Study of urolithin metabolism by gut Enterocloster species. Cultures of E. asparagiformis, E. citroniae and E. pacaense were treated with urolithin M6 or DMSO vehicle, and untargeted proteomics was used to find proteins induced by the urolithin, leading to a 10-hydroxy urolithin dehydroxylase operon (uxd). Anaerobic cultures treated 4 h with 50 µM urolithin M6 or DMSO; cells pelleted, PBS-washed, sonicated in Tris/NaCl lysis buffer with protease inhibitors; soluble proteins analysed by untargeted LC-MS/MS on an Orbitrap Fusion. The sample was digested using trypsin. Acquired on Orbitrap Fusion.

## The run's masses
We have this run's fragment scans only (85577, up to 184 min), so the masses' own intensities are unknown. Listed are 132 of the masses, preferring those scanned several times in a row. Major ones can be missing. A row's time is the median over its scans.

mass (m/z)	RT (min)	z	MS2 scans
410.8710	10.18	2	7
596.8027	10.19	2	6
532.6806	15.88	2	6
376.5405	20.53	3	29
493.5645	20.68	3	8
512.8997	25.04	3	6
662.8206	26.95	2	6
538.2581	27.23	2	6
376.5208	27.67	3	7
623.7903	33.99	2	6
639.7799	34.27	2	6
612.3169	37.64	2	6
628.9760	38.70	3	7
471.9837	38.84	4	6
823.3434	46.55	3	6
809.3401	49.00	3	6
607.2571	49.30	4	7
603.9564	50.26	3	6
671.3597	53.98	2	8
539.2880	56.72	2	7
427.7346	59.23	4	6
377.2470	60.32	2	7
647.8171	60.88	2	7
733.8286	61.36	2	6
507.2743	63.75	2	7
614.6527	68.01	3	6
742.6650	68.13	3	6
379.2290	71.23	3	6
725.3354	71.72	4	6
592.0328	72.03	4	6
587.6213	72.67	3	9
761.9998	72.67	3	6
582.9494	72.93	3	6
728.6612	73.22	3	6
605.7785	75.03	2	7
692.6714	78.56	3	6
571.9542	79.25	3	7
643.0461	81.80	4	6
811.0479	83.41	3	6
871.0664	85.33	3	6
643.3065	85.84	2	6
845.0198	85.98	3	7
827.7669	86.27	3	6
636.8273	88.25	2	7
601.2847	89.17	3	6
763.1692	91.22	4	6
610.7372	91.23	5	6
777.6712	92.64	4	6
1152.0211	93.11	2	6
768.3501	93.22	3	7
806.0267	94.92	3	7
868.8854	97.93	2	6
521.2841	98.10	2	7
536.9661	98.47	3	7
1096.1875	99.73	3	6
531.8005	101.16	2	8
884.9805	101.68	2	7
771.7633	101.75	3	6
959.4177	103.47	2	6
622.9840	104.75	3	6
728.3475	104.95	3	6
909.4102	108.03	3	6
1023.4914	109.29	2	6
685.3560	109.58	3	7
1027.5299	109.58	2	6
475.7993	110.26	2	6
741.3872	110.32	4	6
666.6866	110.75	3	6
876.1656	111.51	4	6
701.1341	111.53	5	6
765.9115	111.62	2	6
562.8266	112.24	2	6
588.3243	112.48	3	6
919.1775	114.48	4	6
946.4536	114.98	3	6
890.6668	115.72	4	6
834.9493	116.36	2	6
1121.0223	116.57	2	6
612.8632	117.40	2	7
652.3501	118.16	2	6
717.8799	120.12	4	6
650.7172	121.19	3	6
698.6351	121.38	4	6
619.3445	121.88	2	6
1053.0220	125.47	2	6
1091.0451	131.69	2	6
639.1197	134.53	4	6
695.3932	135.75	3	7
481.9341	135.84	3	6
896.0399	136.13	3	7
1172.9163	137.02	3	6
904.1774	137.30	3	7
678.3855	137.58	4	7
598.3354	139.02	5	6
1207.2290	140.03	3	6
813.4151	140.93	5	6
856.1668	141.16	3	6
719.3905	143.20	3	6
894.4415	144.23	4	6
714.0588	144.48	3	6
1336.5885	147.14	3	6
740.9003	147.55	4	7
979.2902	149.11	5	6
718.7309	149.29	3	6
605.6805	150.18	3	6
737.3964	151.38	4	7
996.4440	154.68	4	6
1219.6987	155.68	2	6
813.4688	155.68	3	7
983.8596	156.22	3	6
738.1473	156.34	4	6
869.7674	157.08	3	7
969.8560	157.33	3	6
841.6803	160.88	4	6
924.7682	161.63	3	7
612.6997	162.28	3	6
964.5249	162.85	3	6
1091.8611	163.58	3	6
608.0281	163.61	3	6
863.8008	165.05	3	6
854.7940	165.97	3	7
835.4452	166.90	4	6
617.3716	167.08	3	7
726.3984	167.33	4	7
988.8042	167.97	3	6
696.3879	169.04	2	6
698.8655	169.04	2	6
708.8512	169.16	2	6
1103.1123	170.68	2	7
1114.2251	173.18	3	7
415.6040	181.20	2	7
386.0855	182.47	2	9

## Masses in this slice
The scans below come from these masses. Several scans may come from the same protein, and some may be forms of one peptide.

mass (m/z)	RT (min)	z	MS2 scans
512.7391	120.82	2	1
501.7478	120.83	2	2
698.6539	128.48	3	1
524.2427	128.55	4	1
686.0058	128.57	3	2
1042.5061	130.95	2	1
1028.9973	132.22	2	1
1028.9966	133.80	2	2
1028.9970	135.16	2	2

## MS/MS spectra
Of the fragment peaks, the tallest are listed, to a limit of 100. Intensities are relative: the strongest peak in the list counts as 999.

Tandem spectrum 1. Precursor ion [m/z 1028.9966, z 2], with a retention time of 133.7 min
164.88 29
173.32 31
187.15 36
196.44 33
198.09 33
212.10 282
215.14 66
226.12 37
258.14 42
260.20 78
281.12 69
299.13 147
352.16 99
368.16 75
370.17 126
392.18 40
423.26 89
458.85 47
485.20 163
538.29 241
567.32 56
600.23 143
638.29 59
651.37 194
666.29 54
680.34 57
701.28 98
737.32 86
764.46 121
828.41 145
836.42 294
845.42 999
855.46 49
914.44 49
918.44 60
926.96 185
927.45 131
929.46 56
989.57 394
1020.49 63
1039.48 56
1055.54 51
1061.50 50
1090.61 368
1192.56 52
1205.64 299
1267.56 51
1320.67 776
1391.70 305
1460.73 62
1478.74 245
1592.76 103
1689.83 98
Hits:
1. FGYPNSAN(deam)DTPQLLDYLK	0.99
Protein: Sugar phosphate isomerase/epimerase (ABID13_002833, A0A3E2VS48, Enterocloster citroniae)
Peak assignments: internal PN = 212.10, internal PQ = 226.12, y2 = 260.20, internal PNS-H2O = 281.12, internal PNS = 299.13, b3 = 368.16, internal PNSA = 370.17, y3 = 423.26, internal PNSAN(deam) = 485.20, y4 = 538.29, internal PNSAN(deam)D = 600.23, a6 = 638.29, y5 = 651.37, b6 = 666.29, b7 = 737.32, y6 = 764.46, y15-H2O++ = 836.42, y15++ = 845.42, y16-NH3++ = 918.44, y16++ = 926.96, y8 = 989.57, precursor-NH3++ = 1020.49, y9 = 1090.61, y10 = 1205.64, y11 = 1320.67, y12 = 1391.70, y13-H2O = 1460.73, y13 = 1478.74, y14 = 1592.76, y15 = 1689.83

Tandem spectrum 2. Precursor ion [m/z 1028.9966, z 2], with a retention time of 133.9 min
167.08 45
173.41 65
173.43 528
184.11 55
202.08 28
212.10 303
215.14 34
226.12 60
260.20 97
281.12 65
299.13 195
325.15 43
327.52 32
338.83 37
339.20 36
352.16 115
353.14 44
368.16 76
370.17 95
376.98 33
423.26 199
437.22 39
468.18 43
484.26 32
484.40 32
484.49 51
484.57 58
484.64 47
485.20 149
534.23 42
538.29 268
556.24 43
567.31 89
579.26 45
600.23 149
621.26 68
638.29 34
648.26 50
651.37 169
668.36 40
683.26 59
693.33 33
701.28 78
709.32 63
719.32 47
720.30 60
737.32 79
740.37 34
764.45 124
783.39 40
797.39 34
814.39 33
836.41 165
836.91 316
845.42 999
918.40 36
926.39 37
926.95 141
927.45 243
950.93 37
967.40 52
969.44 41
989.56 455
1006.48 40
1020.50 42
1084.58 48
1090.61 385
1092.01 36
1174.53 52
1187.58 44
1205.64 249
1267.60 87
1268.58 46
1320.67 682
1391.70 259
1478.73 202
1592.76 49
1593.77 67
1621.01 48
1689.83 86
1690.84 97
The same precursor as scan 1 and at about the same time. The peaks in common include that scan's y10, y11, y12, y13, y14, y15, y15++ and y16++.
Hits:
1. FGYPNSAN(deam)DTPQLLDYLK	0.99
Protein: Sugar phosphate isomerase/epimerase (ABID13_002833, A0A3E2VS48, Enterocloster citroniae)
Peak assignments: internal PN-CO = 184.11, internal NS = 202.08, internal PN = 212.10, internal PQ = 226.12, y2 = 260.20, internal PNS-H2O = 281.12, internal PNS = 299.13, internal PQL = 339.20, b3 = 368.16, internal PNSA = 370.17, y3 = 423.26, internal PNSAN(deam) = 485.20, y4 = 538.29, internal PQLLD = 567.31, internal PNSAN(deam)D = 600.23, y5 = 651.37, b7-H2O = 719.32, b7-NH3 = 720.30, b7 = 737.32, y6 = 764.45, y15-H2O++ = 836.41, y15-NH3++ = 836.91, y15++ = 845.42, y16++ = 926.95, y16++ 13C = 927.45, y8 = 989.56, y9 = 1090.61, y10 = 1205.64, y11 = 1320.67, y12 = 1391.70, y13 = 1478.73, y14 = 1592.76, y14 13C = 1593.77, y15 = 1689.83, y15 13C = 1690.84

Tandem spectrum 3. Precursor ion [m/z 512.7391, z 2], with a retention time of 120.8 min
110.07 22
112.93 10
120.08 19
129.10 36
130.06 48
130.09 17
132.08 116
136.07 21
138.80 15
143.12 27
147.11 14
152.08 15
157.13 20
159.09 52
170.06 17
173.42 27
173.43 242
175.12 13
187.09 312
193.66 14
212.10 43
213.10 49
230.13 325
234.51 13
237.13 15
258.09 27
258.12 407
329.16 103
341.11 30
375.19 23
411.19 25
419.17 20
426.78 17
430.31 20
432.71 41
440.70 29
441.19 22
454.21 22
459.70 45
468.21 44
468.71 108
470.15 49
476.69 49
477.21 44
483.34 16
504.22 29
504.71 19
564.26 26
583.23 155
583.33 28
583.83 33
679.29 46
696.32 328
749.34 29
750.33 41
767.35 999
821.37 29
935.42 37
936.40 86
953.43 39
Hits:
1. AWALLEDNA with a sodium ion in place of a proton (+21.982 Da) (unlocalised)	0.90
Protein: Sugar phosphate isomerase/epimerase (ABID13_002833, A0A3E2VS48, Enterocloster citroniae)
Peak assignments: immonium W = 159.09, a2 = 230.13, b2 = 258.12, b3 = 329.16, y3 = 341.11, y4 = 470.15, precursor-NH3++ = 504.22, y5 = 583.23, y6-NH3 = 679.29, y6 = 696.32, y7-H2O = 749.34, y7-NH3 = 750.33, y7 = 767.35, b8 = 935.42, y8-NH3 = 936.40, y8 = 953.43

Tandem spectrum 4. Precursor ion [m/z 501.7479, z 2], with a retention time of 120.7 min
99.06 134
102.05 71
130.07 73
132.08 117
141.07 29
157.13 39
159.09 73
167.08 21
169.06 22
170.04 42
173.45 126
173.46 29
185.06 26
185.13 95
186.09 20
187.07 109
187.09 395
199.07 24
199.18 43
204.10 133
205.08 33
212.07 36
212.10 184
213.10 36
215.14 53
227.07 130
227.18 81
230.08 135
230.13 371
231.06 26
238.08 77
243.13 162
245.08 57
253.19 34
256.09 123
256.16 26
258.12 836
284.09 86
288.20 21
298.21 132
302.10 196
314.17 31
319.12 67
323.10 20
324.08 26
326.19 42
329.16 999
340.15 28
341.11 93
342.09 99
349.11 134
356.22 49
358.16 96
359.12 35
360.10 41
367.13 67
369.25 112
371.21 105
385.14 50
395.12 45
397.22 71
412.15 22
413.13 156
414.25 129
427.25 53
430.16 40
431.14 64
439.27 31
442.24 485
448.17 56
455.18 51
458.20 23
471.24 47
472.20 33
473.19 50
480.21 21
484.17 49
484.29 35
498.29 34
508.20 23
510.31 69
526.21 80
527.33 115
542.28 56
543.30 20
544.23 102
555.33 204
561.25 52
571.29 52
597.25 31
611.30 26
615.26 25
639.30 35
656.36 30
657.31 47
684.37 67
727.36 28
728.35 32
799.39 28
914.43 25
Compared with scan 3, this peptide measures about 21.98 Da lighter. Recurring here: that scan's b2 and b3. Shifted by that mass: that scan's y3 to 319.12, y4 to 448.17, y5 to 561.25.
Hits:
1. AWALLEDNA	0.99
Protein: Sugar phosphate isomerase/epimerase (ABID13_002833, A0A3E2VS48, Enterocloster citroniae)
Peak assignments: immonium E = 102.05, internal AL-CO = 157.13, immonium W = 159.09, internal AL = 185.13, y2-H2O = 186.09, y2-NH3 = 187.07, internal LL-CO = 199.18, y2 = 204.10, internal LE-CO = 215.14, internal ED-H2O = 227.07, internal LL = 227.18, internal DN = 230.08, a2 = 230.13, internal LE = 243.13, internal ED = 245.08, b2 = 258.12, internal ALL = 298.21, y3-NH3 = 302.10, y3 = 319.12, b3 = 329.16, internal LED-H2O = 340.15, internal EDN-H2O = 341.11, internal LLE = 356.22, internal LED = 358.16, internal EDN = 359.12, internal WAL = 371.21, a4 = 414.25, internal ALLE = 427.25, y4-H2O = 430.16, y4-NH3 = 431.14, b4 = 442.24, y4 = 448.17, internal LLED = 471.24, internal LEDN = 472.20, internal WALL = 484.29, a5 = 527.33, y5-NH3 = 544.23, b5 = 555.33, y5 = 561.25, y6-NH3 = 657.31, b6 = 684.37, y7-H2O = 727.36, y7-NH3 = 728.35, b7 = 799.39, y8-NH3 = 914.43

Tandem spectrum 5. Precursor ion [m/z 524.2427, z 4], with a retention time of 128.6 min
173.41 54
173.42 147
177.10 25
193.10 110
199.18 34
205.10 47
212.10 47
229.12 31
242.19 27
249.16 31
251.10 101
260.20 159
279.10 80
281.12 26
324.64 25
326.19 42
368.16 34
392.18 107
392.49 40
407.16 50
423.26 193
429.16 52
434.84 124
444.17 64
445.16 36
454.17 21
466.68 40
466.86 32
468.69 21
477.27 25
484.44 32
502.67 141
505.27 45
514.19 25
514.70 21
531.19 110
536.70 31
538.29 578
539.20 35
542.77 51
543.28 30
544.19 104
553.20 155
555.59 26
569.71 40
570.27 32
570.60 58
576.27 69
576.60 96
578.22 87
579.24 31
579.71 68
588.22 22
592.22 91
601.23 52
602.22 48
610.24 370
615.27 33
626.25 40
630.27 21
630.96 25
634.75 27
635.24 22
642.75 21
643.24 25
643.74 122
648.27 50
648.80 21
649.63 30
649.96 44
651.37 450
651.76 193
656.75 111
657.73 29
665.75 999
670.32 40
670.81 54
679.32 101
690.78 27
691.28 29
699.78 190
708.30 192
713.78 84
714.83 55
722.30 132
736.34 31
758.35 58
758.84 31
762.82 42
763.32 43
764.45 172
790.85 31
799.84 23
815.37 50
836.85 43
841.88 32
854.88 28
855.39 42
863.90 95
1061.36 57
Against scan 1, this peptide measures about 36.96 Da heavier. The peaks in common include scan 1's b3, y2, y3, y4, y5 and y6. Moved by the same mass, divided by the ion's charge: scan 1's y15++ to 863.90.
Hits:
1. FGYPNSANDTPQLLDYLK with a calcium ion in place of two protons (+37.947 Da); the site is not settled	0.90
Protein: Sugar phosphate isomerase/epimerase (ABID13_002833, A0A3E2VS48, Enterocloster citroniae)
Peak assignments: a2 = 177.10, b2 = 205.10, y2-H2O = 242.19, y2 = 260.20, y5++ = 326.19, b3 = 368.16, internal LDY = 392.18, y3 = 423.26, internal LLDY = 505.27, y4 = 538.29, b6-H2O = 648.27, y5 = 651.37, y11-H2O++ = 670.32, y11-NH3++ = 670.81, y11++ = 679.32, y12++ = 714.83, y13++ = 758.35, y6 = 764.45, y14++ = 815.37, y15-NH3++ = 855.39, y15++ = 863.90

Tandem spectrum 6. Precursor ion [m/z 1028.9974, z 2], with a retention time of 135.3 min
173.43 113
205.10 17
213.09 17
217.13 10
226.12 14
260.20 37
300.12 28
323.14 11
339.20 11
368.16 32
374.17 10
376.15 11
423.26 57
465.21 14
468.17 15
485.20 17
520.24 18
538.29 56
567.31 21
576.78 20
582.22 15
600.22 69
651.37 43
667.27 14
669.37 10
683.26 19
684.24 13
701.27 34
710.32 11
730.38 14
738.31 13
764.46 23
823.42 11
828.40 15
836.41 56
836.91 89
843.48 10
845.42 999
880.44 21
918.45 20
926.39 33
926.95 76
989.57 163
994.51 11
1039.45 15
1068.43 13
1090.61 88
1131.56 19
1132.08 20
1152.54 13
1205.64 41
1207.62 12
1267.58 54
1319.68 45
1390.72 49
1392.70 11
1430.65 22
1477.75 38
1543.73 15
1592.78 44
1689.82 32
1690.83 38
Same precursor as scan 1, but 2 min later. A modification may sit on another residue here, which would move the fragments between the two sites. The peaks in common include that scan's y6, y8, y9, y10, y14, y15, y15++ and y16++.
Hits:
1. FGYPN(deam)SANDTPQLLDYLK	0.99
Protein: Sugar phosphate isomerase/epimerase (ABID13_002833, A0A3E2VS48, Enterocloster citroniae)
Peak assignments: b2 = 205.10, internal PN(deam) = 213.09, internal PQ = 226.12, y2 = 260.20, internal PN(deam)S = 300.12, b3 = 368.16, internal YPN(deam) = 376.15, y3 = 423.26, b4 = 465.21, y4 = 538.29, internal PQLLD = 567.31, internal PN(deam)SAND = 600.22, y5 = 651.37, b6 = 667.27, b7 = 738.31, y6 = 764.46, y15-H2O++ = 836.41, y15-NH3++ = 836.91, y15++ = 845.42, y16++ = 926.95, y8 = 989.57, b10 = 1068.43, y9 = 1090.61, y10 = 1205.64, y11 = 1319.68, y12 = 1390.72, y13 = 1477.75, y14 = 1592.78, y15 = 1689.82, y15 13C = 1690.83

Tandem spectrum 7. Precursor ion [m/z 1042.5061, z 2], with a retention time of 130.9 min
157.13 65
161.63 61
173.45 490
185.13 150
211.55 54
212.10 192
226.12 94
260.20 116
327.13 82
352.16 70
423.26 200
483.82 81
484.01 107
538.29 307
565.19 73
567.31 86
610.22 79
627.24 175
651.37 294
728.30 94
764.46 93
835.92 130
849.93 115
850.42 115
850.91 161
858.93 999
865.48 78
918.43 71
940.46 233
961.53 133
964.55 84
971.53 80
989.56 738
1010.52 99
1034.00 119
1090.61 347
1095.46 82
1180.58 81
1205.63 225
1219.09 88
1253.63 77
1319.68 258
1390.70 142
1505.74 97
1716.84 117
Relative to scan 5, this peptide measures about 9.94 Da lighter. The peaks in common include that scan's y2, y3, y4, y5 and y6. Shifted by that mass, divided by the ion's charge: scan 5's y15++ to 858.93.
Hits:
1. FGYPNS(fo)ANDTPQLLDYLK	0.90
Protein: Sugar phosphate isomerase/epimerase (ABID13_002833, A0A3E2VS48, Enterocloster citroniae)
Peak assignments: internal PN = 212.10, internal PQ = 226.12, y2 = 260.20, internal PNS(fo) = 327.13, y3 = 423.26, y4 = 538.29, internal PQLLD = 567.31, internal PNS(fo)AND = 627.24, y5 = 651.37, y6 = 764.46, y15-H2O++ = 849.93, y15-NH3++ = 850.42, y15++ = 858.93, y16++ = 940.46, y8 = 989.56, precursor-NH3++ = 1034.00, y9 = 1090.61, y10 = 1205.63, y11 = 1319.68, y12 = 1390.70, y13 = 1505.74, y15 = 1716.84

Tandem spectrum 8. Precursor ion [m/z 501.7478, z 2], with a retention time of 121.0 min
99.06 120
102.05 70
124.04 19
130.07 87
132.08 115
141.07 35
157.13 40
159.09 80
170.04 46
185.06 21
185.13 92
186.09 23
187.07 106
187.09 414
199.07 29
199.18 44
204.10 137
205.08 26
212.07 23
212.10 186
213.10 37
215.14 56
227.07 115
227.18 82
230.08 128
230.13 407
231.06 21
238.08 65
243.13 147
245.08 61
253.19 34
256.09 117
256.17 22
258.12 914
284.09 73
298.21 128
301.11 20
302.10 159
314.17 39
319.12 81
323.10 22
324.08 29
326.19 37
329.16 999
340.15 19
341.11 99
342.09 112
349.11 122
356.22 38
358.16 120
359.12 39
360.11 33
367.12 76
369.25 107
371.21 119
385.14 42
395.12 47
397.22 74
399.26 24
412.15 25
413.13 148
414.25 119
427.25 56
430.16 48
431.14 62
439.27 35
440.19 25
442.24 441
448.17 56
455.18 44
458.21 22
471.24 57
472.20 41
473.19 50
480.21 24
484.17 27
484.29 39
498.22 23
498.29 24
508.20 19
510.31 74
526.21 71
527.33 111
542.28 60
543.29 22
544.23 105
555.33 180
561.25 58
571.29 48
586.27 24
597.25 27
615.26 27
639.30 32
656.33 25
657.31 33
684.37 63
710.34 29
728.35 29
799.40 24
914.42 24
The same precursor as scan 4 and at about the same time. The peaks in common include that scan's b4, b5, b6, b7, y2, y3, y4 and y5.
Hits:
1. AWALLEDNA	0.99
Protein: Sugar phosphate isomerase/epimerase (ABID13_002833, A0A3E2VS48, Enterocloster citroniae)
Peak assignments: immonium E = 102.05, internal AL-CO = 157.13, immonium W = 159.09, internal AL = 185.13, y2-H2O = 186.09, y2-NH3 = 187.07, internal LL-CO = 199.18, y2 = 204.10, internal LE-CO = 215.14, internal ED-H2O = 227.07, internal LL = 227.18, internal DN = 230.08, a2 = 230.13, internal LE = 243.13, internal ED = 245.08, b2 = 258.12, internal ALL = 298.21, y3-H2O = 301.11, y3-NH3 = 302.10, y3 = 319.12, b3 = 329.16, internal LED-H2O = 340.15, internal EDN-H2O = 341.11, internal LLE = 356.22, internal LED = 358.16, internal EDN = 359.12, internal WAL = 371.21, a4 = 414.25, internal ALLE = 427.25, y4-H2O = 430.16, y4-NH3 = 431.14, b4 = 442.24, y4 = 448.17, internal LLED = 471.24, internal LEDN = 472.20, internal WALL = 484.29, a5 = 527.33, y5-NH3 = 544.23, b5 = 555.33, y5 = 561.25, y6-NH3 = 657.31, b6 = 684.37, y7-NH3 = 728.35, b7 = 799.40, y8-NH3 = 914.42

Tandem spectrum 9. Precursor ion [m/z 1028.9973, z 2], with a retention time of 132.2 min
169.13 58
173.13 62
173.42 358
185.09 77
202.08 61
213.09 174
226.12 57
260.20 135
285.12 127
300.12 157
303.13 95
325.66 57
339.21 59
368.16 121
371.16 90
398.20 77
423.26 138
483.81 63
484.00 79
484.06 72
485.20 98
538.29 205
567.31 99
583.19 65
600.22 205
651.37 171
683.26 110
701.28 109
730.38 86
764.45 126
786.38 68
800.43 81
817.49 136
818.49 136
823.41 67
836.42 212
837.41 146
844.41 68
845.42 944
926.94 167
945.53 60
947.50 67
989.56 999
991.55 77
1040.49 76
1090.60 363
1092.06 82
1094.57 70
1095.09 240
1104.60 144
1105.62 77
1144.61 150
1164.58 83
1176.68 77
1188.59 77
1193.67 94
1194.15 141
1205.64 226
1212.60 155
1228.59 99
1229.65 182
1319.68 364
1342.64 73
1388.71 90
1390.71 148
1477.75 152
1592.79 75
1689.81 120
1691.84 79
Same precursor as scan 6, but 3 min earlier. The peaks in common include that scan's y10, y11, y12, y13, y14, y15, y15++ and y16++.
Hits:
1. FGYPN(deam)SANDTPQLLDYLK	0.99
Protein: Sugar phosphate isomerase/epimerase (ABID13_002833, A0A3E2VS48, Enterocloster citroniae)
Peak assignments: internal PN(deam)-CO = 185.09, internal PN(deam) = 213.09, y2 = 260.20, internal PN(deam)S = 300.12, b3 = 368.16, internal PN(deam)SA = 371.16, y3 = 423.26, internal PN(deam)SAN = 485.20, y4 = 538.29, internal PQLLD = 567.31, internal PN(deam)SAND = 600.22, y5 = 651.37, y13-H2O++ = 730.38, y6 = 764.45, y15++ = 845.42, y16++ = 926.94, y8 = 989.56, y9 = 1090.60, y10 = 1205.64, y11 = 1319.68, y12 = 1390.71, y13 = 1477.75, y14 = 1592.79, y15 = 1689.81

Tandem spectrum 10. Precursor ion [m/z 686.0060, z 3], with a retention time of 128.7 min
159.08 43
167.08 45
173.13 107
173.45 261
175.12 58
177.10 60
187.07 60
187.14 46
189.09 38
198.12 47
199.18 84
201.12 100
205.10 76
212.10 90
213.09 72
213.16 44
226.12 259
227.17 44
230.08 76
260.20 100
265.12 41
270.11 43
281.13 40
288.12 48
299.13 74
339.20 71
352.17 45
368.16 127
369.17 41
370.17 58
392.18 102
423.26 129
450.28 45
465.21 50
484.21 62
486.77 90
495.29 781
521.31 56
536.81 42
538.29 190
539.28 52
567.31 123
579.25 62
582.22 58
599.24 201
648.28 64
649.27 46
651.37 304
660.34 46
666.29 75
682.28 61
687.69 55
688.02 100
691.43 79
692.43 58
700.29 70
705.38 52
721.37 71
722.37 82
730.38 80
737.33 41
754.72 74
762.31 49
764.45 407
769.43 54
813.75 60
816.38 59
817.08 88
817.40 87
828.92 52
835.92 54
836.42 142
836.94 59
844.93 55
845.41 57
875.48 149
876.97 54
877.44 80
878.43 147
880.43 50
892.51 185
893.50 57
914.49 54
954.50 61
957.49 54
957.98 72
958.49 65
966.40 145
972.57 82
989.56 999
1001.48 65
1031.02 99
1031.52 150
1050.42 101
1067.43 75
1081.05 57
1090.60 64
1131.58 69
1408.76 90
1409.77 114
Compared with scan 1, the neutral mass is about 0.98 Da lighter. The peaks in common include that scan's b7, y2, y3, y4, y5, y6, y8 and y9. Shifted by that mass, divided by the ion's charge: scan 1's y15++ to 844.93.
Hits:
1. FGYPNSANDTPQLLDYLK	0.99
Protein: Sugar phosphate isomerase/epimerase (ABID13_002833, A0A3E2VS48, Enterocloster citroniae)
Peak assignments: internal SA = 159.08, a2 = 177.10, internal PQ-CO = 198.12, internal LL-CO = 199.18, b2 = 205.10, internal PN = 212.10, internal PQ = 226.12, internal LL = 227.17, internal ND = 230.08, y2 = 260.20, internal PNS = 299.13, internal PQL = 339.20, b3 = 368.16, internal PNSA = 370.17, internal LDY = 392.18, y3 = 423.26, b4 = 465.21, internal PNSAN = 484.21, y8-NH3++ = 486.77, y8++ = 495.29, y9-H2O++ = 536.81, y4 = 538.29, internal PQLLD = 567.31, b5 = 579.25, internal PNSAND = 599.24, b6-H2O = 648.28, b6-NH3 = 649.27, y5 = 651.37, y11++ = 660.34, b6 = 666.29, y13-H2O++ = 730.38, b7 = 737.33, y6 = 764.45, y15-H2O++ = 835.92, y15-NH3++ = 836.42, y15++ = 844.93, y7-NH3 = 875.48, y7 = 892.51, b9 = 966.40, y8 = 989.56, b10-NH3 = 1050.42, b10 = 1067.43, y9 = 1090.60

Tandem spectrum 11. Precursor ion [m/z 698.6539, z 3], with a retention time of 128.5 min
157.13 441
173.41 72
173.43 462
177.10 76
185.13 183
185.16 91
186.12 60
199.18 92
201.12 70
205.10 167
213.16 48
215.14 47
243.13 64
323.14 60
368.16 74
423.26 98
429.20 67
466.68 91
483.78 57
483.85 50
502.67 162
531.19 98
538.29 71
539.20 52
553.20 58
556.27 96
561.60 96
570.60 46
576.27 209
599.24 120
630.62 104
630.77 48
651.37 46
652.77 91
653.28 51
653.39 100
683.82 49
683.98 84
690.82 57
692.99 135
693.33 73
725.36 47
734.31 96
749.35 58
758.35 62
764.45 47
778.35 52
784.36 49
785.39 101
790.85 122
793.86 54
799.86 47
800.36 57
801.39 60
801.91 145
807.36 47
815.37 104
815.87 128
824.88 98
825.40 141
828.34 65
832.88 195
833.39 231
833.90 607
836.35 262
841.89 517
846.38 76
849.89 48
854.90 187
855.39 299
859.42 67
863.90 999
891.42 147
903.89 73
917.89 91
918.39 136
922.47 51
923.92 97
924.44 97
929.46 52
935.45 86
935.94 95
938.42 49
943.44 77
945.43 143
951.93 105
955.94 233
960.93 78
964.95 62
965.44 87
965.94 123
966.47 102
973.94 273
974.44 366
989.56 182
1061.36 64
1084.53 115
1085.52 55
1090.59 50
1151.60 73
The same neutral mass as scan 5, in a different charge state and at about the same time. Recurring here: scan 5's b3, y3, y4, y5, y6, y13++, y14++ and y15++.
Hits:
1. FGYPNSANDTPQLLDYLK and a calcium ion in place of two protons (+37.947 Da), position not fixed by the fragments	0.90
Protein: Sugar phosphate isomerase/epimerase (ABID13_002833, A0A3E2VS48, Enterocloster citroniae)
Peak assignments: a2 = 177.10, b2 = 205.10, b3 = 368.16, y3 = 423.26, y4 = 538.29, y15+++ = 576.27, y16+++ = 630.62, y5 = 651.37, y13-H2O++ = 749.35, y13++ = 758.35, y6 = 764.45, y14++ = 815.37, y14++ 13C = 815.87, y15-H2O++ = 854.90, y15-NH3++ = 855.39, y15++ = 863.90, y16++ = 945.43, y17++ = 973.94, y17++ 13C = 974.44, y8 = 989.56

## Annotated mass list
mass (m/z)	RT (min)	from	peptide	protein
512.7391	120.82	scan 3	AWALLEDNA, carrying a sodium ion in place of a proton (+21.982 Da) at an undetermined site	Sugar phosphate isomerase/epimerase (A0A3E2VS48)
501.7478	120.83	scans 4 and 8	AWALLEDNA	Sugar phosphate isomerase/epimerase (A0A3E2VS48)
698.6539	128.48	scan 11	FGYPNSANDTPQLLDYLK with a calcium ion in place of two protons (+37.947 Da) (unlocalised)	Sugar phosphate isomerase/epimerase (A0A3E2VS48)
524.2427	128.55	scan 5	FGYPNSANDTPQLLDYLK with a calcium ion in place of two protons (+37.947 Da) (unlocalised)	Sugar phosphate isomerase/epimerase (A0A3E2VS48)
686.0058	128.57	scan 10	FGYPNSANDTPQLLDYLK	Sugar phosphate isomerase/epimerase (A0A3E2VS48)
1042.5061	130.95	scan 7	FGYPNS(fo)ANDTPQLLDYLK	Sugar phosphate isomerase/epimerase (A0A3E2VS48)
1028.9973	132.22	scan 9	FGYPN(deam)SANDTPQLLDYLK	Sugar phosphate isomerase/epimerase (A0A3E2VS48)
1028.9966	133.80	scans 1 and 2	FGYPNSAN(deam)DTPQLLDYLK	Sugar phosphate isomerase/epimerase (A0A3E2VS48)
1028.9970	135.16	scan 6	FGYPN(deam)SANDTPQLLDYLK	Sugar phosphate isomerase/epimerase (A0A3E2VS48)

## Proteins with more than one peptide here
- Scans 1, 2, 3, 4, 5, 6, 7, 8, 9, 10 and 11: 2 peptides of Sugar phosphate isomerase/epimerase (ABID13_002833, A0A3E2VS48, Enterocloster citroniae). These scans cover residues 231-248 and 290-298 of its 298 residues.